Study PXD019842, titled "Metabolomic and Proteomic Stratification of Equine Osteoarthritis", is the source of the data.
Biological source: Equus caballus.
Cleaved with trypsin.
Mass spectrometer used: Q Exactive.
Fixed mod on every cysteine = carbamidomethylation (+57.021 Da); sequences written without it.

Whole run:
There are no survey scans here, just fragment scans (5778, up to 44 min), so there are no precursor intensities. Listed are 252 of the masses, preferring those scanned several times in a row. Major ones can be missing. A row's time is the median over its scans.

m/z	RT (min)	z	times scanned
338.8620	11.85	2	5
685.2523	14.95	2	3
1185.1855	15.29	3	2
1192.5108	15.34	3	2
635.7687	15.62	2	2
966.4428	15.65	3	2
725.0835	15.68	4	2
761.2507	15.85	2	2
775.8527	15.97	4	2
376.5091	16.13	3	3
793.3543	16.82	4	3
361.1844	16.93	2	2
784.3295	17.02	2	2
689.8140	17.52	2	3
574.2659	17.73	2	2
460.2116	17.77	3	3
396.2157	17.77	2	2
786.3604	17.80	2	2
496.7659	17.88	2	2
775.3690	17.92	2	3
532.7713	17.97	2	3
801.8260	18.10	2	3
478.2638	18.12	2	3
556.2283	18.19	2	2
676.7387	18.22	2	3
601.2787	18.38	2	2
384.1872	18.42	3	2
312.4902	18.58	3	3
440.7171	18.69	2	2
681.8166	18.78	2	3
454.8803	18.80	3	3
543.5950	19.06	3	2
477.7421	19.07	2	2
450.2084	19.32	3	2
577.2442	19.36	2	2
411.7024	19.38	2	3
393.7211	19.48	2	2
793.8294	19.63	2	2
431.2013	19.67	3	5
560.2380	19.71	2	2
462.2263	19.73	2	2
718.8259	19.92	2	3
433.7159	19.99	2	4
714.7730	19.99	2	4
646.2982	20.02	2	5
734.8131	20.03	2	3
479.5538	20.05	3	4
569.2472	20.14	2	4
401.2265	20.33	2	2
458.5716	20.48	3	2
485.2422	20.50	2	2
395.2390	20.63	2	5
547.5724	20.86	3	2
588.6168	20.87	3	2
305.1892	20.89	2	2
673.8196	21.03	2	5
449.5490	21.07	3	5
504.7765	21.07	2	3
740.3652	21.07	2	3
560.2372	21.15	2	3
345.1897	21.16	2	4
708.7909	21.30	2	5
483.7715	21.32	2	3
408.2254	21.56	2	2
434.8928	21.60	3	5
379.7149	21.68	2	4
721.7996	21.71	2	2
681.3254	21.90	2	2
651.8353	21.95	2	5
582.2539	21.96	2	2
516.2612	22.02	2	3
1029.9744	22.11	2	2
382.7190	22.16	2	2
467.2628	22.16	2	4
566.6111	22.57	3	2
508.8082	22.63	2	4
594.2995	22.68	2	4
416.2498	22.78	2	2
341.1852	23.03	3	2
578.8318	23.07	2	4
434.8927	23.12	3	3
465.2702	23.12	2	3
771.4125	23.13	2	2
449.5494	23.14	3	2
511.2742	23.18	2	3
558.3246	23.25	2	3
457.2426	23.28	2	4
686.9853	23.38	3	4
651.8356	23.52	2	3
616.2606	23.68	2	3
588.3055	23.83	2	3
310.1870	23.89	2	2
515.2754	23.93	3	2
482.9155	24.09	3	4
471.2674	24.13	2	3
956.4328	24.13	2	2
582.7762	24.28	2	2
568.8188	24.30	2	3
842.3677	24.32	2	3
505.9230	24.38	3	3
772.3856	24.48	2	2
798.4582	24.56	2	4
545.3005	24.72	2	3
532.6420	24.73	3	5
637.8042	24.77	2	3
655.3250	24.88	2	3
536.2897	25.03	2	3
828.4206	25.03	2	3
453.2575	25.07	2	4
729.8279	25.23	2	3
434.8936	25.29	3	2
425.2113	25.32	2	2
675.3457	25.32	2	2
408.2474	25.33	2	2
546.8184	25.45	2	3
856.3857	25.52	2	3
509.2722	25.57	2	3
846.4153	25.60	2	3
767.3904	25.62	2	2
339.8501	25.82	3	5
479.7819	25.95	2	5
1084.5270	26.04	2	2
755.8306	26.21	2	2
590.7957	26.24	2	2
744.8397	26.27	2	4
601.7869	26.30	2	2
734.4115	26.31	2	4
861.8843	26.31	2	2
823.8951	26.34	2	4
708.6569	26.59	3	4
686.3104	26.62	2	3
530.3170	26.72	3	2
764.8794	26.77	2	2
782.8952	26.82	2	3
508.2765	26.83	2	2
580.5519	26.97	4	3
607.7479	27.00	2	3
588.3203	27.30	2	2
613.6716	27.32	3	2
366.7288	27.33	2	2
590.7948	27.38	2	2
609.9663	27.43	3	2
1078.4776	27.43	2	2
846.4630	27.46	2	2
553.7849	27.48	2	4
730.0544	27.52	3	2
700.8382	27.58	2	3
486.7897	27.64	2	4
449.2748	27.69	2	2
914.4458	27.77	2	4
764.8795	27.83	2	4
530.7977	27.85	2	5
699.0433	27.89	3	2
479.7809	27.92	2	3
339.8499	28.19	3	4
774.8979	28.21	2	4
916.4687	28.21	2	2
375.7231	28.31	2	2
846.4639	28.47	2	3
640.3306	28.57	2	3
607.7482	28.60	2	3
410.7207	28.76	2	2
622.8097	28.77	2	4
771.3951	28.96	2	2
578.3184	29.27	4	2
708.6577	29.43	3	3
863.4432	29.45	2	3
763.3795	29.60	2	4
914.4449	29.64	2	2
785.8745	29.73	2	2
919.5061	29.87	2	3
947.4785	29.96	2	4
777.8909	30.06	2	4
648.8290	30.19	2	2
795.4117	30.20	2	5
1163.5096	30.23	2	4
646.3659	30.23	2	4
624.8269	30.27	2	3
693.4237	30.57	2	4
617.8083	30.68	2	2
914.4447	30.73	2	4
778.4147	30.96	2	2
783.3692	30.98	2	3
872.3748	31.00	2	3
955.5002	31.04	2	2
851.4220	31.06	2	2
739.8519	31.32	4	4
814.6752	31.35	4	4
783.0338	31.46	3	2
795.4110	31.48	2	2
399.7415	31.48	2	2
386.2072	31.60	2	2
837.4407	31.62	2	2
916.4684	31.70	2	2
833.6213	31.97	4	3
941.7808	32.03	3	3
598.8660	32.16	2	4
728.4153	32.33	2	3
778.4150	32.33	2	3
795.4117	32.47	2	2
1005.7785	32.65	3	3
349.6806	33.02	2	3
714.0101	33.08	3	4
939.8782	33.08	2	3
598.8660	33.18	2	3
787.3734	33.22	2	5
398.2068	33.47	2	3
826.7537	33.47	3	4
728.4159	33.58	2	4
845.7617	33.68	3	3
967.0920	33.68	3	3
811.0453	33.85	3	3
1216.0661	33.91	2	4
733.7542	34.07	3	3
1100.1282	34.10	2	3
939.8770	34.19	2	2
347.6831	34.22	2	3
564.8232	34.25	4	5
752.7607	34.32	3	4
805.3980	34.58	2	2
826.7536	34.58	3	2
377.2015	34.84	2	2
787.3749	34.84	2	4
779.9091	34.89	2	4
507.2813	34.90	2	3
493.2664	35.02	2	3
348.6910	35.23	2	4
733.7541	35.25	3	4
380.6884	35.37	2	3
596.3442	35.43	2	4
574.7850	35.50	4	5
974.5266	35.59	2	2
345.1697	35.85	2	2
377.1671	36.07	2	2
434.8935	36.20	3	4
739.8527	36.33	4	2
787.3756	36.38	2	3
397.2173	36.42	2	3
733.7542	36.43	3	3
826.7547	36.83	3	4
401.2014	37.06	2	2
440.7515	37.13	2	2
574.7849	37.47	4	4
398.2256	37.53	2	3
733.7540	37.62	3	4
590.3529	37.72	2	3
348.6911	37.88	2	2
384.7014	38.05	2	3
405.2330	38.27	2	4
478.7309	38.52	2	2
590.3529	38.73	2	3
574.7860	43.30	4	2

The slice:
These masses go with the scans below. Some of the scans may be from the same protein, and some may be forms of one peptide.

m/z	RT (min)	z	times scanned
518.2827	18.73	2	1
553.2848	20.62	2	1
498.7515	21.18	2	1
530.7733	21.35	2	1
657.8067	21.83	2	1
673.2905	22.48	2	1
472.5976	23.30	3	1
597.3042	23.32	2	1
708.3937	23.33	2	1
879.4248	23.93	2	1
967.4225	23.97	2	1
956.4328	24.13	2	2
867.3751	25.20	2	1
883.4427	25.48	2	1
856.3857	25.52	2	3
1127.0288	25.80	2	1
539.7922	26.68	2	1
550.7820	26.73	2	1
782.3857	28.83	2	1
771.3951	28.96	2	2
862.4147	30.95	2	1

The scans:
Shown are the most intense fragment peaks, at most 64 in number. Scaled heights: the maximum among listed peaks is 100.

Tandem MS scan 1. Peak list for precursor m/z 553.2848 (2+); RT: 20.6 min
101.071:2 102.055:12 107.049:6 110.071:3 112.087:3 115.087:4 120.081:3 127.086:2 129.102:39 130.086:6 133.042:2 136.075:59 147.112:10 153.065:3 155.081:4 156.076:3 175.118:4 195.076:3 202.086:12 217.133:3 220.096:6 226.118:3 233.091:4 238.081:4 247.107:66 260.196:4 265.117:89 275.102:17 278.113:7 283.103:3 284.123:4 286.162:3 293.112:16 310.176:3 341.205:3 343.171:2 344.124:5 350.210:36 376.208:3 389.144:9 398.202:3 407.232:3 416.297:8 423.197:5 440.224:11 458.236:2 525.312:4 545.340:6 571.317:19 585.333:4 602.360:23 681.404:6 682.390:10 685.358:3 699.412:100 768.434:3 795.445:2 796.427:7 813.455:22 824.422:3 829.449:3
Best hit: EYNPGERIK
Conf.: secure
From: C4a anaphylatoxin (LOC100059239, A0A9L0R7H5)
Peak identities:
101.071 2 ?
102.055 12 a1
107.049 6 ?
110.071 3 ?
112.087 3 Imm-R-17
115.087 4 ?
120.081 3 ?
127.086 2 int(PG-28)
129.102 39 y1-18
130.086 6 y1-17
133.042 2 ?
136.075 59 Imm-Y
147.112 10 y1
153.065 3 ?
155.081 4 int(PG)
156.076 3 ?
175.118 4 ?
195.076 3 ?
202.086 12 ?
217.133 3 ?
220.096 6 ?
226.118 3 ?
233.091 4 ?
238.081 4 ?
247.107 66 ?
260.196 4 y2
265.117 89 a2
275.102 17 b2-18
278.113 7 int(YN)
283.103 3 ?
284.123 4 int(PGE)
286.162 3 ?
293.112 16 b2
310.176 3 ?
341.205 3 y6-18(2+)
343.171 2 int(GER)
344.124 5 ?
350.210 36 y6(2+)
376.208 3 ?
389.144 9 b3-18
398.202 3 ?
407.232 3 y7(2+)
416.297 8 y3
423.197 5 ?
440.224 11 int(PGER)
458.236 2 ?
525.312 4 ?
545.340 6 y4
571.317 19 ?
585.333 4 y5-17
602.360 23 y5
681.404 6 y6-18
682.390 10 y6-17
685.358 3 ?
699.412 100 y6
768.434 3 ?
795.445 2 y7-18
796.427 7 y7-17
813.455 22 y7
824.422 3 ?
829.449 3 ?

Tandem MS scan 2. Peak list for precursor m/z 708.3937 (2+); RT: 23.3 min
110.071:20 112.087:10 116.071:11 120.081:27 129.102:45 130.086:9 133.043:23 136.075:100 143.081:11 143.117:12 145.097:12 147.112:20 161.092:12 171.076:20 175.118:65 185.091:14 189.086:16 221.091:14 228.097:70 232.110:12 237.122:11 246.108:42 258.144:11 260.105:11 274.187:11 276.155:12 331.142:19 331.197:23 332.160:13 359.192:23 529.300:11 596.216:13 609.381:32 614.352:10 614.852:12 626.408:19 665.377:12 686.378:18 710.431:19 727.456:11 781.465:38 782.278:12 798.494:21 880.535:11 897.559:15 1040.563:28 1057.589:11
Best hit: STGLCVATPVRVR
Conf.: secure
From: C4a anaphylatoxin (LOC100059239, A0A9L0R7H5)
Peak identities:
110.071 20 ?
112.087 10 Imm-R-17
116.071 11 ?
120.081 27 ?
129.102 45 ?
130.086 9 ?
133.043 23 Imm-C(cam)
136.075 100 ?
143.081 11 ?
143.117 12 ?
145.097 12 ?
147.112 20 ?
161.092 12 a2
171.076 20 b2-18
175.118 65 y1
185.091 14 ?
189.086 16 b2
221.091 14 ?
228.097 70 b3-18
232.110 12 int(CV-28)
237.122 11 ?
246.108 42 b3
258.144 11 ?
260.105 11 int(CV)
274.187 11 y2
276.155 12 ?
331.142 19 int(GLC)
331.197 23 a4
332.160 13 ?
359.192 23 b4
529.300 11 y9(2+)
596.216 13 ?
609.381 32 y5-17
614.352 10 y11(2+)
614.852 12 y11(2+)+i
626.408 19 y5
665.377 12 ?
686.378 18 ?
710.431 19 y6-17
727.456 11 y6
781.465 38 y7-17
782.278 12 ?
798.494 21 y7
880.535 11 y8-17
897.559 15 y8
1040.563 28 y9-17
1057.589 11 y9

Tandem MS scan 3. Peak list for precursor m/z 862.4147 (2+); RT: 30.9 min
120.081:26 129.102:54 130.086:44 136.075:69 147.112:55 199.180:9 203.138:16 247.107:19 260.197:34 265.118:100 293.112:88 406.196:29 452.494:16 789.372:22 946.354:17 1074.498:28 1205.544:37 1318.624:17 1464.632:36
Best hit: EYLIMGLDGATYDLK with a sodium ion in place of a proton (+21.982 Da) (unlocalised)
Conf.: probable
From: C4a anaphylatoxin (LOC100059239, A0A9L0R7H5)
Peak identities:
120.081 26 ?
129.102 54 y1-18
130.086 44 y1-17
136.075 69 Imm-Y
147.112 55 y1
199.180 9 ?
203.138 16 ?
247.107 19 ?
260.197 34 y2
265.118 100 a2
293.112 88 b2
406.196 29 b3
452.494 16 ?
789.372 22 y7
946.354 17 ?
1074.498 28 y10
1205.544 37 y11
1318.624 17 y12
1464.632 36 b13

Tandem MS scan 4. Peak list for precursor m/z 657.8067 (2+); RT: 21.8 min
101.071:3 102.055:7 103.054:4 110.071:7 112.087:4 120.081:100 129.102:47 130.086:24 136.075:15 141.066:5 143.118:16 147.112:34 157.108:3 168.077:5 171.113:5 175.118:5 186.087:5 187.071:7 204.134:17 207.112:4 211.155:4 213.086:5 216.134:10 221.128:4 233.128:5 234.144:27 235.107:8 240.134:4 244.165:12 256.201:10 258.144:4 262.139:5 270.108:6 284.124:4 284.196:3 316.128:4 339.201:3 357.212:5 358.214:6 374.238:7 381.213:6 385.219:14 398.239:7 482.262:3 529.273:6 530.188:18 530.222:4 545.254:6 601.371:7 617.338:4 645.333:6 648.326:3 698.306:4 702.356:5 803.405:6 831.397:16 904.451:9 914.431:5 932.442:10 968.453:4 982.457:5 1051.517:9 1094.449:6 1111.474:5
Best hit: QGFGNIATNADGK with a sodium ion in place of a proton (+21.982 Da) (unlocalised)
Conf.: uncertain
From: Fibrinogen beta chain (FGB, F6PH38), if the peptide is right
Peak identities:
101.071 3 a1
102.055 7 ?
103.054 4 ?
110.071 7 ?
112.087 4 ?
120.081 100 Imm-F
129.102 47 y1-18
130.086 24 y1-17
136.075 15 ?
141.066 5 ?
143.118 16 ?
147.112 34 y1
157.108 3 ?
168.077 5 b2-18
171.113 5 ?
175.118 5 ?
186.087 5 b2
187.071 7 ?
204.134 17 y2
207.112 4 ?
211.155 4 ?
213.086 5 ?
216.134 10 ?
221.128 4 ?
233.128 5 ?
234.144 27 ?
235.107 8 ?
240.134 4 ?
244.165 12 ?
256.201 10 ?
258.144 4 ?
262.139 5 ?
270.108 6 ?
284.124 4 ?
284.196 3 ?
316.128 4 b3-17
339.201 3 ?
357.212 5 ?
358.214 6 ?
374.238 7 ?
381.213 6 ?
385.219 14 ?
398.239 7 ?
482.262 3 ?
529.273 6 ?
530.188 18 ?
530.222 4 ?
545.254 6 ?
601.371 7 ?
617.338 4 ?
645.333 6 ?
648.326 3 ?
698.306 4 y7
702.356 5 ?
803.405 6 ?
831.397 16 ?
904.451 9 ?
914.431 5 ?
932.442 10 ?
968.453 4 ?
982.457 5 y10
1051.517 9 ?
1094.449 6 b11-17
1111.474 5 b11

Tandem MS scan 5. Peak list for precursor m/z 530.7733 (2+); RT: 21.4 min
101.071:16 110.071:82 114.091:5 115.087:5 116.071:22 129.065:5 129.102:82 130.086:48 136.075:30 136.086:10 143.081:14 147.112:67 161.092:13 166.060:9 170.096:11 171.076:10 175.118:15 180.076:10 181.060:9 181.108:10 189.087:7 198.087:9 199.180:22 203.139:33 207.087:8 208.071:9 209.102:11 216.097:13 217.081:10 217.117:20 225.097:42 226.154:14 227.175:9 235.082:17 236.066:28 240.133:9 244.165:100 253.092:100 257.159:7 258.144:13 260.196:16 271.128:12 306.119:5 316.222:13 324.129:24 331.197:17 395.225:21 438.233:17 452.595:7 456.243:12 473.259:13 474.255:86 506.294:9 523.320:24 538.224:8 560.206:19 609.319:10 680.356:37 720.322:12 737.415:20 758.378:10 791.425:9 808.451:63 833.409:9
Best hit: DHAVDLIQK with a sodium ion in place of a proton (+21.982 Da) (unlocalised)
Conf.: probable
From: C4a anaphylatoxin (LOC100059239, A0A9L0R7H5)
Peak identities:
101.071 16 Imm-Q
110.071 82 Imm-H
114.091 5 ?
115.087 5 ?
116.071 22 ?
129.065 5 ?
129.102 82 y1-18
130.086 48 y1-17
136.075 30 ?
136.086 10 ?
143.081 14 ?
147.112 67 y1
161.092 13 ?
166.060 9 ?
170.096 11 ?
171.076 10 ?
175.118 15 ?
180.076 10 ?
181.060 9 ?
181.108 10 ?
189.087 7 ?
198.087 9 ?
199.180 22 ?
203.139 33 ?
207.087 8 ?
208.071 9 ?
209.102 11 ?
216.097 13 ?
217.081 10 ?
217.117 20 ?
225.097 42 a2
226.154 14 ?
227.175 9 ?
235.082 17 b2-18
236.066 28 ?
240.133 9 ?
244.165 100 ?
253.092 100 b2
257.159 7 y2-18
258.144 13 y2-17
260.196 16 ?
271.128 12 ?
306.119 5 b3-18
316.222 13 ?
324.129 24 b3
331.197 17 ?
395.225 21 ?
438.233 17 ?
452.595 7 ?
456.243 12 ?
473.259 13 y8(2+)
474.255 86 ?
506.294 9 ?
523.320 24 ?
538.224 8 ?
560.206 19 b5
609.319 10 ?
680.356 37 ?
720.322 12 ?
737.415 20 y6
758.378 10 ?
791.425 9 y7-17
808.451 63 y7
833.409 9 ?

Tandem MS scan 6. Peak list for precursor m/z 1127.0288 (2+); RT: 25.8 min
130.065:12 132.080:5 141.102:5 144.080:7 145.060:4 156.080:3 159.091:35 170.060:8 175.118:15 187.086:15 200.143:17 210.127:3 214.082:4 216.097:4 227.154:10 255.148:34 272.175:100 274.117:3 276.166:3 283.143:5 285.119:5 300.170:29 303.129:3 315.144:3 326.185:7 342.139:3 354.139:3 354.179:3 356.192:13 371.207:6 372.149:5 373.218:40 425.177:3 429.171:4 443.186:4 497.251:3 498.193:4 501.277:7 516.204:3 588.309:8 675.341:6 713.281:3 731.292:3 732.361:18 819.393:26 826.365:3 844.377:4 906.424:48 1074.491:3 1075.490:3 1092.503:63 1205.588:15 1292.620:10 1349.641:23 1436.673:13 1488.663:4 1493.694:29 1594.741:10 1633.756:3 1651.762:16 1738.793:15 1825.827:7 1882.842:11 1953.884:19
Best hit: WIAGSSGTGSGSIWSSGSSQPTR
Conf.: secure
From: Fibrinogen alpha chain (FGA, A0A3Q2HTG2)
Peak identities:
130.065 12 ?
132.080 5 ?
141.102 5 ?
144.080 7 ?
145.060 4 int(GS)
156.080 3 ?
159.091 35 Imm-W
170.060 8 ?
175.118 15 y1
187.086 15 ?
200.143 17 ?
210.127 3 ?
214.082 4 ?
216.097 4 int(SQ)
227.154 10 ?
255.148 34 ?
272.175 100 a2
274.117 3 int(WS)
276.166 3 y2
283.143 5 ?
285.119 5 int(SSQ-18)
300.170 29 b2
303.129 3 int(SSQ)
315.144 3 ?
326.185 7 ?
342.139 3 ?
354.139 3 ?
354.179 3 ?
356.192 13 y3-17
371.207 6 b3
372.149 5 ?
373.218 40 y3
425.177 3 ?
429.171 4 ?
443.186 4 ?
497.251 3 b5-18
498.193 4 ?
501.277 7 y4
516.204 3 ?
588.309 8 y5
675.341 6 y6
713.281 3 ?
731.292 3 ?
732.361 18 y7
819.393 26 y8
826.365 3 ?
844.377 4 ?
906.424 48 y9
1074.491 3 y10-18
1075.490 3 y10-18+i
1092.503 63 y10
1205.588 15 y11
1292.620 10 y12
1349.641 23 y13
1436.673 13 y14
1488.663 4 ?
1493.694 29 y15
1594.741 10 y16
1633.756 3 y17-18
1651.762 16 y17
1738.793 15 y18
1825.827 7 y19
1882.842 11 y20
1953.884 19 y21

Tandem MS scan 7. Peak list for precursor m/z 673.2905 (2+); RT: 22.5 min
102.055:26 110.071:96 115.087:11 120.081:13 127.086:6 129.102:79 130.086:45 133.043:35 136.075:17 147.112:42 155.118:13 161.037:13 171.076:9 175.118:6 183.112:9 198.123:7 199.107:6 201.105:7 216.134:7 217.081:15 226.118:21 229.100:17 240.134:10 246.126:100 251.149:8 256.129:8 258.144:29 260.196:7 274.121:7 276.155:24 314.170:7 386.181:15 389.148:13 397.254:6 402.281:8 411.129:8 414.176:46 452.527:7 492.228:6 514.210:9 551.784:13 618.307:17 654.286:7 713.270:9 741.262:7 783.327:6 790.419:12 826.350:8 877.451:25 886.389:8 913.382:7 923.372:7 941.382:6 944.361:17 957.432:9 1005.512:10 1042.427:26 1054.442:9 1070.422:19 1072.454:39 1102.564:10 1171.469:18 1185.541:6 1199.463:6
Best hit: unknown

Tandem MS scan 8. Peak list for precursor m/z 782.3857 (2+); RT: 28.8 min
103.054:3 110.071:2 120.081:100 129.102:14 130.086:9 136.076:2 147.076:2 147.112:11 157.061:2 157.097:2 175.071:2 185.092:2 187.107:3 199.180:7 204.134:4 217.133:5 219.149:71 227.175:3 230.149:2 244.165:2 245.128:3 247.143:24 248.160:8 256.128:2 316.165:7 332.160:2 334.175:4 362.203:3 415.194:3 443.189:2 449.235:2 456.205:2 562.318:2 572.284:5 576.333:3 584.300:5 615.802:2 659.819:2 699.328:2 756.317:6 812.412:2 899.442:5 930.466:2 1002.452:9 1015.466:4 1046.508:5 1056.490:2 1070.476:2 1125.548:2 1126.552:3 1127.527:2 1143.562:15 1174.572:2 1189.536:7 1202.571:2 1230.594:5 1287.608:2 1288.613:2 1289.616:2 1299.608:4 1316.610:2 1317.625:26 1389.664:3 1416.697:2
Best hit: FVSSPFSLDLSNTK with a sodium ion in place of a proton (+21.982 Da); the site is not settled
Conf.: probable
From: C4a anaphylatoxin (LOC100059239, A0A9L0R7H5)
Peak identities:
103.054 3 ?
110.071 2 ?
120.081 100 Imm-F
129.102 14 y1-18
130.086 9 y1-17
136.076 2 ?
147.076 2 int(SS-28)
147.112 11 y1
157.061 2 int(SS-18)
157.097 2 int(SP-28)
175.071 2 int(SS)
185.092 2 int(SP)
187.107 3 int(VS)
199.180 7 ?
204.134 4 ?
217.133 5 int(PF-28)
219.149 71 a2
227.175 3 ?
230.149 2 y2-18
244.165 2 ?
245.128 3 int(PF)
247.143 24 b2
248.160 8 y2
256.128 2 ?
316.165 7 b3-18
332.160 2 int(SPF)
334.175 4 b3
362.203 3 y3
415.194 3 ?
443.189 2 ?
449.235 2 y4
456.205 2 ?
562.318 2 y5
572.284 5 y10(2+)
576.333 3 ?
584.300 5 ?
615.802 2 y11(2+)
659.819 2 ?
699.328 2 y6
756.317 6 ?
812.412 2 y7
899.442 5 y8
930.466 2 ?
1002.452 9 b9
1015.466 4 ?
1046.508 5 y9
1056.490 2 ?
1070.476 2 ?
1125.548 2 y10-18
1126.552 3 ?
1127.527 2 ?
1143.562 15 y10
1174.572 2 a11
1189.536 7 ?
1202.571 2 b11
1230.594 5 y11
1287.608 2 ?
1288.613 2 a12
1289.616 2 a12+i
1299.608 4 ?
1316.610 2 b12
1317.625 26 y12
1389.664 3 ?
1416.697 2 y13

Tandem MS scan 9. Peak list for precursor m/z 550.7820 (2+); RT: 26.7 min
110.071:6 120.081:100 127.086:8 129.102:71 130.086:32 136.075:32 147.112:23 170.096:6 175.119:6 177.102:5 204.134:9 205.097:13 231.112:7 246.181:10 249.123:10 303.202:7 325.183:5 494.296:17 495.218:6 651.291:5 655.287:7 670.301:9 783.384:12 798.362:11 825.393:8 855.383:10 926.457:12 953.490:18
Best hit: FGLLTEDGVK, carrying a sodium ion in place of a proton (+21.982 Da) at an undetermined site
Conf.: probable
From: C4a anaphylatoxin (LOC100059239, A0A9L0R7H5)
Peak identities:
110.071 6 ?
120.081 100 Imm-F
127.086 8 ?
129.102 71 y1-18
130.086 32 y1-17
136.075 32 ?
147.112 23 y1
170.096 6 ?
175.119 6 ?
177.102 5 a2
204.134 9 ?
205.097 13 b2
231.112 7 ?
246.181 10 y2
249.123 10 ?
303.202 7 y3
325.183 5 ?
494.296 17 ?
495.218 6 ?
651.291 5 ?
655.287 7 ?
670.301 9 y6
783.384 12 y7
798.362 11 b7
825.393 8 ?
855.383 10 b8
926.457 12 ?
953.490 18 y9

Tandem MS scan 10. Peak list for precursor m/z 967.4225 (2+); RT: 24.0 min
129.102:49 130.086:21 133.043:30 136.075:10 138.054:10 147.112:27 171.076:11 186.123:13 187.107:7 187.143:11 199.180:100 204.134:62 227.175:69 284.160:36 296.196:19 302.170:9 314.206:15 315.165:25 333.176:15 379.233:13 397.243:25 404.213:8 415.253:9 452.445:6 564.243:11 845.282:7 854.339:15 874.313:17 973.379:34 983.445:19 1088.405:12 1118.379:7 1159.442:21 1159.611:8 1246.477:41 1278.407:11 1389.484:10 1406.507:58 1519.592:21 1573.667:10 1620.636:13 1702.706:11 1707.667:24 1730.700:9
Best hit: LLSTLCSADVCQCAEGK with a sodium ion in place of a proton (+21.982 Da); the site is not settled
Conf.: probable
From: C4a anaphylatoxin (LOC100059239, A0A9L0R7H5)
Peak identities:
129.102 49 y1-18
130.086 21 y1-17
133.043 30 Imm-C(cam)
136.075 10 ?
138.054 10 ?
147.112 27 y1
171.076 11 ?
186.123 13 y2-18
187.107 7 y2-17
187.143 11 ?
199.180 100 a2
204.134 62 y2
227.175 69 b2
284.160 36 int(LST-18)
296.196 19 b3-18
302.170 9 int(LST)
314.206 15 b3
315.165 25 y3-18
333.176 15 y3
379.233 13 ?
397.243 25 b4-18
404.213 8 y4
415.253 9 b4
452.445 6 ?
564.243 11 y5
845.282 7 ?
854.339 15 y15(2+)
874.313 17 ?
973.379 34 ?
983.445 19 b9
1088.405 12 y9
1118.379 7 ?
1159.442 21 y10
1159.611 8 ?
1246.477 41 y11
1278.407 11 ?
1389.484 10 y12-17
1406.507 58 y12
1519.592 21 y13
1573.667 10 ?
1620.636 13 y14
1702.706 11 a15
1707.667 24 y15
1730.700 9 b15

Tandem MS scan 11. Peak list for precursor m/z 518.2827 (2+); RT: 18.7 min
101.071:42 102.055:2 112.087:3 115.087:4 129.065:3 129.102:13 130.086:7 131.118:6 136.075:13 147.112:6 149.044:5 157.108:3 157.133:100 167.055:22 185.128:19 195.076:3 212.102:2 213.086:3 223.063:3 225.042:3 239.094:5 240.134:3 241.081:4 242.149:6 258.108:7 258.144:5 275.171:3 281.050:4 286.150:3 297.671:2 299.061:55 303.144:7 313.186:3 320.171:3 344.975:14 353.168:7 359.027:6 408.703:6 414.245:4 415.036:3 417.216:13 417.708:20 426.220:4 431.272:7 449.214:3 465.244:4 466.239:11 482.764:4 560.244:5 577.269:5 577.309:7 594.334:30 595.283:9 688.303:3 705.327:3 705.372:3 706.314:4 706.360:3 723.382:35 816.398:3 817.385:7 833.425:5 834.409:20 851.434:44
Best hit: ALQEYRQK
Conf.: secure
From: Clusterin (CLU, Q29482)
Peak identities:
101.071 42 Imm-Q
102.055 2 Imm-E
112.087 3 Imm-R-17
115.087 4 ?
129.065 3 ?
129.102 13 y1-18
130.086 7 y1-17
131.118 6 ?
136.075 13 Imm-Y
147.112 6 y1
149.044 5 ?
157.108 3 ?
157.133 100 a2
167.055 22 ?
185.128 19 b2
195.076 3 ?
212.102 2 ?
213.086 3 ?
223.063 3 ?
225.042 3 ?
239.094 5 ?
240.134 3 ?
241.081 4 ?
242.149 6 int(LQ)
258.108 7 int(QE)
258.144 5 y2-17
275.171 3 y2
281.050 4 ?
286.150 3 ?
297.671 2 y4(2+)
299.061 55 ?
303.144 7 ?
313.186 3 b3
320.171 3 int(YR)
344.975 14 ?
353.168 7 ?
359.027 6 ?
408.703 6 ?
414.245 4 y3-17
415.036 3 ?
417.216 13 y6-18(2+)
417.708 20 y6-17(2+)
426.220 4 y6(2+)
431.272 7 y3
449.214 3 int(EYR)
465.244 4 ?
466.239 11 ?
482.764 4 y7(2+)
560.244 5 ?
577.269 5 int(QEYR)
577.309 7 y4-17
594.334 30 y4
595.283 9 ?
688.303 3 ?
705.327 3 ?
705.372 3 y5-18
706.314 4 ?
706.360 3 ?
723.382 35 y5
816.398 3 ?
817.385 7 ?
833.425 5 y6-18
834.409 20 y6-17
851.434 44 y6

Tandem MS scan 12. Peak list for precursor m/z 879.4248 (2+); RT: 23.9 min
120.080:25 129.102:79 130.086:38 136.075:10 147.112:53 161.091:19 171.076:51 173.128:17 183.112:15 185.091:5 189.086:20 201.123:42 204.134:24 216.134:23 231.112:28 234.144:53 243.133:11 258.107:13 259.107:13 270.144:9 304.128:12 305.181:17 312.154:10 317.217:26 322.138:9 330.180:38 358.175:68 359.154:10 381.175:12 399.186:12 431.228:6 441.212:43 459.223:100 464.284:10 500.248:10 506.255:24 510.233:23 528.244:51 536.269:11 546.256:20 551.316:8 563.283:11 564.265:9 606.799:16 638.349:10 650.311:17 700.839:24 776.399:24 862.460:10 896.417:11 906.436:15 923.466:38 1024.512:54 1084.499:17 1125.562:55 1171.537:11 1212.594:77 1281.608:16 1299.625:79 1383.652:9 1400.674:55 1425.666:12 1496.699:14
Best hit: [-17.0265]-QFVTSSTTFNRGGSASK
Conf.: secure
From: Fibrinogen alpha chain (FGA, A0A3Q2HTG2)
Peak identities:
120.080 25 Imm-F
129.102 79 y1-18
130.086 38 y1-17
136.075 10 ?
147.112 53 y1
161.091 19 int(TS-28)
171.076 51 int(TS-18)
173.128 17 int(VT-28)
183.112 15 int(VT-18)
185.091 5 ?
189.086 20 int(TS)
201.123 42 int(VT)
204.134 24 ?
216.134 23 y2-18
231.112 28 a2
234.144 53 y2
243.133 11 ?
258.107 13 ?
259.107 13 b2
270.144 9 ?
304.128 12 ?
305.181 17 y3
312.154 10 ?
317.217 26 ?
322.138 9 ?
330.180 38 a3
358.175 68 b3
359.154 10 ?
381.175 12 ?
399.186 12 ?
431.228 6 y5-18
441.212 43 b4-18
459.223 100 b4
464.284 10 ?
500.248 10 ?
506.255 24 y6
510.233 23 ?
528.244 51 b5-18
536.269 11 ?
546.256 20 b5
551.316 8 ?
563.283 11 y11(2+)
564.265 9 ?
606.799 16 y12(2+)
638.349 10 ?
650.311 17 y13(2+)
700.839 24 y14(2+)
776.399 24 y8
862.460 10 ?
896.417 11 ?
906.436 15 y9-17
923.466 38 y9
1024.512 54 y10
1084.499 17 ?
1125.562 55 y11
1171.537 11 ?
1212.594 77 y12
1281.608 16 y13-18
1299.625 79 y13
1383.652 9 y14-17
1400.674 55 y14
1425.666 12 ?
1496.699 14 ?

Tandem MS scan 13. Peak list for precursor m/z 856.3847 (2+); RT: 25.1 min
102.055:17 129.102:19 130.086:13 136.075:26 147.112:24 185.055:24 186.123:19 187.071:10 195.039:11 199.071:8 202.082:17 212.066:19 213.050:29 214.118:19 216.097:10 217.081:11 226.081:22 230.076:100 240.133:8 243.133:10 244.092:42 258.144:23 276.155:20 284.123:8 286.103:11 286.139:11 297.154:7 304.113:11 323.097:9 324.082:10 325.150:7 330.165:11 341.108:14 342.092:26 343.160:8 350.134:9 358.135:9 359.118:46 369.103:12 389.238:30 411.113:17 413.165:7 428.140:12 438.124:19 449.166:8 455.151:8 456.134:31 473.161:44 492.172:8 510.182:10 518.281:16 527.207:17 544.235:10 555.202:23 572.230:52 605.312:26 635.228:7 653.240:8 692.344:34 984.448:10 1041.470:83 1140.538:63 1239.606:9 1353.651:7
Best hit: DNENVVGEYSSELEK
Conf.: secure
From: Fibrinogen beta chain (FGB, F6PH38)
Peak identities:
102.055 17 Imm-E
129.102 19 y1-18
130.086 13 y1-17
136.075 26 Imm-Y
147.112 24 y1
185.055 24 ?
186.123 19 int(NV-28)
187.071 10 int(GE)
195.039 11 ?
199.071 8 int(SE-18)
202.082 17 a2
212.066 19 b2-18
213.050 29 b2-17
214.118 19 int(NV)
216.097 10 int(NE-28)
217.081 11 int(SE)
226.081 22 int(NE-18)
230.076 100 b2
240.133 8 ?
243.133 10 int(EL)
244.092 42 int(NE)
258.144 23 y2-18
276.155 20 y2
284.123 8 ?
286.103 11 int(SSE-18)
286.139 11 int(VGE)
297.154 7 ?
304.113 11 int(SSE)
323.097 9 ?
324.082 10 ?
325.150 7 int(ENV-18)
330.165 11 int(SEL)
341.108 14 b3-18
342.092 26 b3-17
343.160 8 int(ENV)
350.134 9 int(GEY)
358.135 9 int(NEN)
359.118 46 b3
369.103 12 ?
389.238 30 y3
411.113 17 ?
413.165 7 ?
428.140 12 ?
438.124 19 ?
449.166 8 ?
455.151 8 b4-18
456.134 31 b4-17
473.161 44 b4
492.172 8 ?
510.182 10 ?
518.281 16 y4
527.207 17 ?
544.235 10 a5
555.202 23 b5-17
572.230 52 b5
605.312 26 y5
635.228 7 ?
653.240 8 ?
692.344 34 y6
984.448 10 y8
1041.470 83 y9
1140.538 63 y10
1239.606 9 y11
1353.651 7 y12

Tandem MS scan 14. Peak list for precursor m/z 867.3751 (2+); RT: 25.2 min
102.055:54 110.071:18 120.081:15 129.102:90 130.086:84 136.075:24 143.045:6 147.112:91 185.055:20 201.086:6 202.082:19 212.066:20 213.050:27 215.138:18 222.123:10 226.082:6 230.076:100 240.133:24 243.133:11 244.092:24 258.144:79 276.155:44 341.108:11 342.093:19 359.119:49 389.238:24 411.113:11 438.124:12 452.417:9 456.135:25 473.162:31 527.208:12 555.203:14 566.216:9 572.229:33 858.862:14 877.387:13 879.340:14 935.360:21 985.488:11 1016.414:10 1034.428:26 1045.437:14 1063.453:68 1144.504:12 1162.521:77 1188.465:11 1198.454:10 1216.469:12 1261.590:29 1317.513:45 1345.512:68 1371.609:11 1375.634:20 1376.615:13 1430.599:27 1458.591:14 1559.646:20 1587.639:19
Relative to scan 13, the neutral mass is about 21.98 Da heavier. Shared peaks include scan 13's b2, b3, b4, b5, y1, y2 and y3. Moved by the same mass: that scan's y9 to 1063.45, y10 to 1162.52, y11 to 1261.59, y12 to 1375.63.
Best hit: DNENVVGEYSSELEK with a sodium ion in place of a proton (+21.982 Da) (unlocalised)
Conf.: probable
From: Fibrinogen beta chain (FGB, F6PH38)
Peak identities:
102.055 54 Imm-E
110.071 18 ?
120.081 15 ?
129.102 90 y1-18
130.086 84 y1-17
136.075 24 Imm-Y
143.045 6 ?
147.112 91 y1
185.055 20 ?
201.086 6 ?
202.082 19 a2
212.066 20 b2-18
213.050 27 b2-17
215.138 18 int(EL-28)
222.123 10 ?
226.082 6 int(NE-18)
230.076 100 b2
240.133 24 ?
243.133 11 int(EL)
244.092 24 int(NE)
258.144 79 y2-18
276.155 44 y2
341.108 11 b3-18
342.093 19 b3-17
359.119 49 b3
389.238 24 y3
411.113 11 ?
438.124 12 ?
452.417 9 ?
456.135 25 b4-17
473.162 31 b4
527.208 12 ?
555.203 14 b5-17
566.216 9 ?
572.229 33 b5
858.862 14 precursor-17(2+)
877.387 13 ?
879.340 14 b8
935.360 21 ?
985.488 11 ?
1016.414 10 ?
1034.428 26 ?
1045.437 14 y9-18
1063.453 68 y9
1144.504 12 y10-18
1162.521 77 y10
1188.465 11 ?
1198.454 10 b11-18
1216.469 12 b11
1261.590 29 y11
1317.513 45 a12
1345.512 68 b12
1371.609 11 ?
1375.634 20 y12
1376.615 13 ?
1430.599 27 a13
1458.591 14 b13
1559.646 20 a14
1587.639 19 b14

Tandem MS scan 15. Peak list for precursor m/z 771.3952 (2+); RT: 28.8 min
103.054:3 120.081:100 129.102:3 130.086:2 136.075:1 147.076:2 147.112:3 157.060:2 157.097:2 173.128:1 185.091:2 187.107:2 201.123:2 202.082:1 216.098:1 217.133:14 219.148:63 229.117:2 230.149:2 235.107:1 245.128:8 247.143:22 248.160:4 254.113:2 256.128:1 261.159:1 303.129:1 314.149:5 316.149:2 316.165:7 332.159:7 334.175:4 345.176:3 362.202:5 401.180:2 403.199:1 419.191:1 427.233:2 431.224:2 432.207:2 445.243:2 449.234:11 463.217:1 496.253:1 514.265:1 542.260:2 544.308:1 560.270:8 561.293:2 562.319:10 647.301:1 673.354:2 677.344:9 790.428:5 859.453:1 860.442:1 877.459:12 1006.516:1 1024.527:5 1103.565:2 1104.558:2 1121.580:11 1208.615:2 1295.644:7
Relative to scan 8, the neutral mass is about 21.98 Da lighter. Recurring here: that scan's b2, b3, y1, y2, y3, y4 and y5. Shifted by that mass: that scan's y6 to 677.34, y7 to 790.43, y8 to 877.46, y9 to 1024.53, y10 to 1121.58.
Best hit: FVSSPFSLDLSNTK
Conf.: secure
From: C4a anaphylatoxin (LOC100059239, A0A9L0R7H5)
Peak identities:
103.054 3 ?
120.081 100 Imm-F
129.102 3 y1-18
130.086 2 y1-17
136.075 1 ?
147.076 2 ?
147.112 3 y1
157.060 2 ?
157.097 2 int(SP-28)
173.128 1 int(SL-28)
185.091 2 int(SP)
187.107 2 int(VS)
201.123 2 int(SL)
202.082 1 int(SN)
216.098 1 int(NT)
217.133 14 int(PF-28)
219.148 63 a2
229.117 2 int(LD)
230.149 2 y2-18
235.107 1 int(FS)
245.128 8 int(PF)
247.143 22 b2
248.160 4 y2
254.113 2 ?
256.128 1 ?
261.159 1 ?
303.129 1 int(SNT)
314.149 5 int(SPF-18)
316.149 2 int(SLD)
316.165 7 b3-18
332.159 7 int(SPF)
334.175 4 b3
345.176 3 y3-17
362.202 5 y3
401.180 2 ?
403.199 1 b4-18
419.191 1 int(SSPF)
427.233 2 ?
431.224 2 y4-18
432.207 2 y4-17
445.243 2 int(PFSL)
449.234 11 y4
463.217 1 int(FSLD)
496.253 1 ?
514.265 1 ?
542.260 2 ?
544.308 1 y5-18
560.270 8 int(PFSLD)
561.293 2 y10(2+)
562.319 10 y5
647.301 1 ?
673.354 2 int(PFSLDL)
677.344 9 y6
790.428 5 y7
859.453 1 y8-18
860.442 1 ?
877.459 12 y8
1006.516 1 y9-18
1024.527 5 y9
1103.565 2 y10-18
1104.558 2 y10-17
1121.580 11 y10
1208.615 2 y11
1295.644 7 y12

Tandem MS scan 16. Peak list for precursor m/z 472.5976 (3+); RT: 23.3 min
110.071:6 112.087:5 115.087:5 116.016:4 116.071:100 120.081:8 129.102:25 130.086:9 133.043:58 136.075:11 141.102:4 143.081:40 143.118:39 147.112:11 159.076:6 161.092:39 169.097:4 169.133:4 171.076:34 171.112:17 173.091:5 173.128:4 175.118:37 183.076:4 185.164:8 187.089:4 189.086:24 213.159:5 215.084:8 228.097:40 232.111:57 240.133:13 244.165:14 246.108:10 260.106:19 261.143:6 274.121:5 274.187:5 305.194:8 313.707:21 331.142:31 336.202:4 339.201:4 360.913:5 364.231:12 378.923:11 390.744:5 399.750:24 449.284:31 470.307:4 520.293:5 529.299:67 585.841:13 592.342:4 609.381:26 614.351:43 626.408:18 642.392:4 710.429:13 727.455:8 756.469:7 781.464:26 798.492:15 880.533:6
Same neutral mass as scan 2, in a different charge state and at about the same time. Recurring here: that scan's b3, y1, y2, y5, y6, y7, y9(2+) and y11(2+).
Best hit: STGLCVATPVRVR
Conf.: secure
From: C4a anaphylatoxin (LOC100059239, A0A9L0R7H5)
Peak identities:
110.071 6 ?
112.087 5 Imm-R-17
115.087 5 ?
116.016 4 ?
116.071 100 ?
120.081 8 ?
129.102 25 ?
130.086 9 ?
133.043 58 Imm-C(cam)
136.075 11 ?
141.102 4 ?
143.081 40 ?
143.118 39 int(GL-28)
147.112 11 ?
159.076 6 int(TG)
161.092 39 a2
169.097 4 ?
169.133 4 ?
171.076 34 b2-18
171.112 17 int(GL)
173.091 5 int(AT)
173.128 4 ?
175.118 37 y1
183.076 4 ?
185.164 8 ?
187.089 4 ?
189.086 24 b2
213.159 5 ?
215.084 8 ?
228.097 40 b3-18
232.111 57 int(CV-28)
240.133 13 ?
244.165 14 ?
246.108 10 b3
260.106 19 int(CV)
261.143 6 ?
274.121 5 int(LC)
274.187 5 y2
305.194 8 y5-17(2+)
313.707 21 y5(2+)
331.142 31 int(GLC)
336.202 4 ?
339.201 4 ?
360.913 5 ?
364.231 12 y6(2+)
378.923 11 ?
390.744 5 y7-18(2+)
399.750 24 y7(2+)
449.284 31 y8(2+)
470.307 4 ?
520.293 5 y9-18(2+)
529.299 67 y9(2+)
585.841 13 y10(2+)
592.342 4 ?
609.381 26 y5-17
614.351 43 y11(2+)
626.408 18 y5
642.392 4 ?
710.429 13 y6-17
727.455 8 y6
756.469 7 ?
781.464 26 y7-17
798.492 15 y7
880.533 6 y8-17

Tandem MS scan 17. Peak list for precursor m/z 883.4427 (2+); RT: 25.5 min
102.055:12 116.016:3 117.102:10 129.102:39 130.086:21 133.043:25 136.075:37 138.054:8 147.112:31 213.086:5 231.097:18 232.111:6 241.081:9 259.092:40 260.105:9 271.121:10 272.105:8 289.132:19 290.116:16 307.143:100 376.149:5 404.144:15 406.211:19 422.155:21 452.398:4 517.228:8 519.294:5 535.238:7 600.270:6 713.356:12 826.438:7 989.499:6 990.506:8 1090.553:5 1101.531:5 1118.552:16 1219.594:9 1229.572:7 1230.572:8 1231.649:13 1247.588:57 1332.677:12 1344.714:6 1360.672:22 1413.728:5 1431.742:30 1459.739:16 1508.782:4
Best hit: EEYLIQRGEEIVCK
Conf.: secure
From: Complement factor H (CFH, F7E3H8)
Peak identities:
102.055 12 a1
116.016 3 ?
117.102 10 ?
129.102 39 y1-18
130.086 21 y1-17
133.043 25 Imm-C(cam)
136.075 37 Imm-Y
138.054 8 ?
147.112 31 y1
213.086 5 ?
231.097 18 a2
232.111 6 int(VC-28)
241.081 9 b2-18
259.092 40 b2
260.105 9 int(VC)
271.121 10 ?
272.105 8 ?
289.132 19 y2-18
290.116 16 y2-17
307.143 100 y2
376.149 5 ?
404.144 15 b3-18
406.211 19 y3
422.155 21 b3
452.398 4 ?
517.228 8 b4-18
519.294 5 y4
535.238 7 b4
600.270 6 ?
713.356 12 ?
826.438 7 ?
989.499 6 b8
990.506 8 y8
1090.553 5 a9
1101.531 5 ?
1118.552 16 b9
1219.594 9 a10
1229.572 7 b10-18
1230.572 8 b10-18+i
1231.649 13 y10
1247.588 57 b10
1332.677 12 a11
1344.714 6 ?
1360.672 22 b11
1413.728 5 ?
1431.742 30 a12
1459.739 16 b12
1508.782 4 ?

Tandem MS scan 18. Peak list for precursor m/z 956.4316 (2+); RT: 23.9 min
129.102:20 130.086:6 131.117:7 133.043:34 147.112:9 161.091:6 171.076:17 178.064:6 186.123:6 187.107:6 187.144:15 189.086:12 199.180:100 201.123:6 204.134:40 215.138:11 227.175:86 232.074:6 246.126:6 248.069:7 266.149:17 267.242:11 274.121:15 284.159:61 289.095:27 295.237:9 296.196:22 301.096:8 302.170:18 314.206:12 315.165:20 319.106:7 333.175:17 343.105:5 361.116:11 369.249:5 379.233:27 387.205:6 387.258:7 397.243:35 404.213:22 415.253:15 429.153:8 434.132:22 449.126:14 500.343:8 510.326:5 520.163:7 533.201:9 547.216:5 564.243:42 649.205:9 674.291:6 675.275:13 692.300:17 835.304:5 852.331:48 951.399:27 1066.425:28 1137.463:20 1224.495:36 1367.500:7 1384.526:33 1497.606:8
Relative to scan 10, the neutral mass is about 21.98 Da lighter. The peaks in common include that scan's b2, b3, b4, y1, y2, y3, y4 and y5. Moved by the same mass: that scan's y9 to 1066.43, y10 to 1137.46, y11 to 1224.50, y12 to 1384.53, y13 to 1497.61.
Best hit: LLSTLCSADVCQCAEGK
Conf.: secure
From: C4a anaphylatoxin (LOC100059239, A0A9L0R7H5)
Peak identities:
129.102 20 y1-18
130.086 6 y1-17
131.117 7 ?
133.043 34 Imm-C(cam)
147.112 9 y1
161.091 6 int(ST-28)
171.076 17 int(ST-18)
178.064 6 ?
186.123 6 y2-18
187.107 6 y2-17
187.144 15 int(TL-28)
189.086 12 int(ST)
199.180 100 a2
201.123 6 int(LS)
204.134 40 y2
215.138 11 int(TL)
227.175 86 b2
232.074 6 int(CA)
246.126 6 int(LC-28)
248.069 7 int(CS)
266.149 17 ?
267.242 11 ?
274.121 15 int(LC)
284.159 61 int(LST-18)
289.095 27 int(CQ)
295.237 9 ?
296.196 22 b3-18
301.096 8 int(CSA-18)
302.170 18 int(LST)
314.206 12 b3
315.165 20 y3-18
319.106 7 int(CSA)
333.175 17 y3
343.105 5 int(CAE-18)
361.116 11 int(CAE)
369.249 5 ?
379.233 27 ?
387.205 6 ?
387.258 7 a4
397.243 35 b4-18
404.213 22 y4
415.253 15 b4
429.153 8 ?
434.132 22 int(CSAD)
449.126 14 int(CQC)
500.343 8 ?
510.326 5 b5-18
520.163 7 int(CQCA)
533.201 9 ?
547.216 5 y5-17
564.243 42 y5
649.205 9 ?
674.291 6 y6-18
675.275 13 y6-17
692.300 17 y6
835.304 5 y7-17
852.331 48 y7
951.399 27 y8
1066.425 28 y9
1137.463 20 y10
1224.495 36 y11
1367.500 7 y12-17
1384.526 33 y12
1497.606 8 y13

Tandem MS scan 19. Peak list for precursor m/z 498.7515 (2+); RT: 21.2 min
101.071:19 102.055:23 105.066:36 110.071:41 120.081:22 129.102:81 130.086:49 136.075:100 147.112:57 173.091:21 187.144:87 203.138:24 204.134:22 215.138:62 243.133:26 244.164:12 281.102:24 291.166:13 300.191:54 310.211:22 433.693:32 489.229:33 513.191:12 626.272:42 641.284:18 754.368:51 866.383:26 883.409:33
Best hit: LELNVDSGK with a sodium ion in place of a proton (+21.982 Da) (unlocalised)
Conf.: probable
From: C4a anaphylatoxin (LOC100059239, A0A9L0R7H5)
Peak identities:
101.071 19 ?
102.055 23 Imm-E
105.066 36 ?
110.071 41 ?
120.081 22 ?
129.102 81 y1-18
130.086 49 y1-17
136.075 100 ?
147.112 57 y1
173.091 21 ?
187.144 87 ?
203.138 24 ?
204.134 22 y2
215.138 62 a2
243.133 26 b2
244.164 12 ?
281.102 24 ?
291.166 13 y3
300.191 54 ?
310.211 22 ?
433.693 32 y8-17(2+)
489.229 33 ?
513.191 12 ?
626.272 42 ?
641.284 18 y6
754.368 51 y7
866.383 26 y8-17
883.409 33 y8

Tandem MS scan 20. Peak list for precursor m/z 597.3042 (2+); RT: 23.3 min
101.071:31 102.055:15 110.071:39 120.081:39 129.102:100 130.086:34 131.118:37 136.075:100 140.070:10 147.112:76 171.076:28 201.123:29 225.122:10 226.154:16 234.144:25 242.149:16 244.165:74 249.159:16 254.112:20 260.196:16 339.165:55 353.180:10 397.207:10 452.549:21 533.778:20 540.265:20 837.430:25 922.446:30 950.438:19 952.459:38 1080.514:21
Best hit: IQDILSEEPK with a sodium ion in place of a proton (+21.982 Da) (unlocalised)
Conf.: probable
From: Paraoxonase (PON1, A0A9L0T0M3)
Peak identities:
101.071 31 Imm-Q
102.055 15 Imm-E
110.071 39 ?
120.081 39 ?
129.102 100 y1-18
130.086 34 y1-17
131.118 37 ?
136.075 100 ?
140.070 10 ?
147.112 76 y1
171.076 28 ?
201.123 29 ?
225.122 10 b2-17
226.154 16 y2-18
234.144 25 ?
242.149 16 b2
244.165 74 y2
249.159 16 ?
254.112 20 ?
260.196 16 ?
339.165 55 b3-18
353.180 10 ?
397.207 10 ?
452.549 21 ?
533.778 20 ?
540.265 20 ?
837.430 25 y7
922.446 30 a8
950.438 19 b8
952.459 38 y8
1080.514 21 y9

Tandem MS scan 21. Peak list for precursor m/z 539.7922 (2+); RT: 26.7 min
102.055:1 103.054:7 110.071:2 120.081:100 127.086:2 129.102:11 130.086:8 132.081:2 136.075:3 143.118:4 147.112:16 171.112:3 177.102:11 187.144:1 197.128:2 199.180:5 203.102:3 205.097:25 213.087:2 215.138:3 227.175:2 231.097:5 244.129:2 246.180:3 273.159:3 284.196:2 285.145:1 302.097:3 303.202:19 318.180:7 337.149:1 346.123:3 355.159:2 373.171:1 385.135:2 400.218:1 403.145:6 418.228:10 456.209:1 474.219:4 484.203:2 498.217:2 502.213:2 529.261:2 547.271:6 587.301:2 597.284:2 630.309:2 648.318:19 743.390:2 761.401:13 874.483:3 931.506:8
Compared with scan 9, this peptide measures about 21.98 Da lighter. Shared peaks include scan 9's b2, y1, y2 and y3. Shifted by that mass: scan 9's y6 to 648.32, y7 to 761.40, y9 to 931.51.
Best hit: FGLLTEDGVK
Conf.: secure
From: C4a anaphylatoxin (LOC100059239, A0A9L0R7H5)
Peak identities:
102.055 1 Imm-E
103.054 7 ?
110.071 2 ?
120.081 100 Imm-F
127.086 2 ?
129.102 11 y1-18
130.086 8 y1-17
132.081 2 ?
136.075 3 ?
143.118 4 int(GL-28)
147.112 16 y1
171.112 3 int(GL)
177.102 11 a2
187.144 1 int(LT-28)
197.128 2 int(LT-18)
199.180 5 int(LL-28)
203.102 3 int(TE-28)
205.097 25 b2
213.087 2 int(TE-18)
215.138 3 int(LT)
227.175 2 int(LL)
231.097 5 int(TE)
244.129 2 ?
246.180 3 y2
273.159 3 ?
284.196 2 int(GLL)
285.145 1 ?
302.097 3 int(EDG)
303.202 19 y3
318.180 7 b3
337.149 1 ?
346.123 3 int(TED)
355.159 2 ?
373.171 1 ?
385.135 2 ?
400.218 1 y4-18
403.145 6 int(TEDG)
418.228 10 y4
456.209 1 ?
474.219 4 ?
484.203 2 ?
498.217 2 ?
502.213 2 ?
529.261 2 y5-18
547.271 6 y5
587.301 2 ?
597.284 2 ?
630.309 2 y6-18
648.318 19 y6
743.390 2 y7-18
761.401 13 y7
874.483 3 y8
931.506 8 y9

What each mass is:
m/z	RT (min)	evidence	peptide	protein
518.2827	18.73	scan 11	ALQEYRQK	CLU
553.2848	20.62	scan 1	EYNPGERIK	C4a anaphylatoxin (A0A9L0R7H5)
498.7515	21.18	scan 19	LELNVDSGK, carrying a sodium ion in place of a proton (+21.982 Da) at an undetermined site	C4a anaphylatoxin (A0A9L0R7H5)
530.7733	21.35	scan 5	DHAVDLIQK with a sodium ion in place of a proton (+21.982 Da); the site is not settled	C4a anaphylatoxin (A0A9L0R7H5)
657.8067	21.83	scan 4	QGFGNIATNADGK with a sodium ion in place of a proton (+21.982 Da); the site is not settled (only a guess)	FGB, if the peptide is right
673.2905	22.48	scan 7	unknown	-
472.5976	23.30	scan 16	STGLCVATPVRVR	C4a anaphylatoxin (A0A9L0R7H5)
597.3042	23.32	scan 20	IQDILSEEPK + a sodium ion in place of a proton (+21.982 Da) (site open)	PON1
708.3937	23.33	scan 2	STGLCVATPVRVR	C4a anaphylatoxin (A0A9L0R7H5)
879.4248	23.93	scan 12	[-17.0265]-QFVTSSTTFNRGGSASK	FGA
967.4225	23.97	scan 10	LLSTLCSADVCQCAEGK with a sodium ion in place of a proton (+21.982 Da) (unlocalised)	C4a anaphylatoxin (A0A9L0R7H5)
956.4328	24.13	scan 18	LLSTLCSADVCQCAEGK	C4a anaphylatoxin (A0A9L0R7H5)
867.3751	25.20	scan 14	DNENVVGEYSSELEK with a sodium ion in place of a proton (+21.982 Da); the site is not settled	FGB
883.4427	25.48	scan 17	EEYLIQRGEEIVCK	CFH
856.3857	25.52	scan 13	DNENVVGEYSSELEK	FGB
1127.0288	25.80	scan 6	WIAGSSGTGSGSIWSSGSSQPTR	FGA
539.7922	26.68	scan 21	FGLLTEDGVK	C4a anaphylatoxin (A0A9L0R7H5)
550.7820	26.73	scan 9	FGLLTEDGVK + a sodium ion in place of a proton (+21.982 Da) (site open)	C4a anaphylatoxin (A0A9L0R7H5)
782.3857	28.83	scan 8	FVSSPFSLDLSNTK, carrying a sodium ion in place of a proton (+21.982 Da) at an undetermined site	C4a anaphylatoxin (A0A9L0R7H5)
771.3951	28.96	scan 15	FVSSPFSLDLSNTK	C4a anaphylatoxin (A0A9L0R7H5)
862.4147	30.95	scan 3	EYLIMGLDGATYDLK and a sodium ion in place of a proton (+21.982 Da), position not fixed by the fragments	C4a anaphylatoxin (A0A9L0R7H5)

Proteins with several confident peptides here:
- Scans 1, 2, 3, 5, 8, 9, 10, 15, 16, 18, 19 and 21: 8 peptides of C4a anaphylatoxin (LOC100059239, A0A9L0R7H5). These scans cover residues 284-293, 362-375, 571-588, 816-828, 1043-1051, 1578-1594 and 1682-1696 of its 1744 residues.
- Scans 6 and 12: 2 peptides of Fibrinogen alpha chain (FGA, A0A3Q2HTG2). These scans cover residues 476-498 and 669-685 of its 733 residues.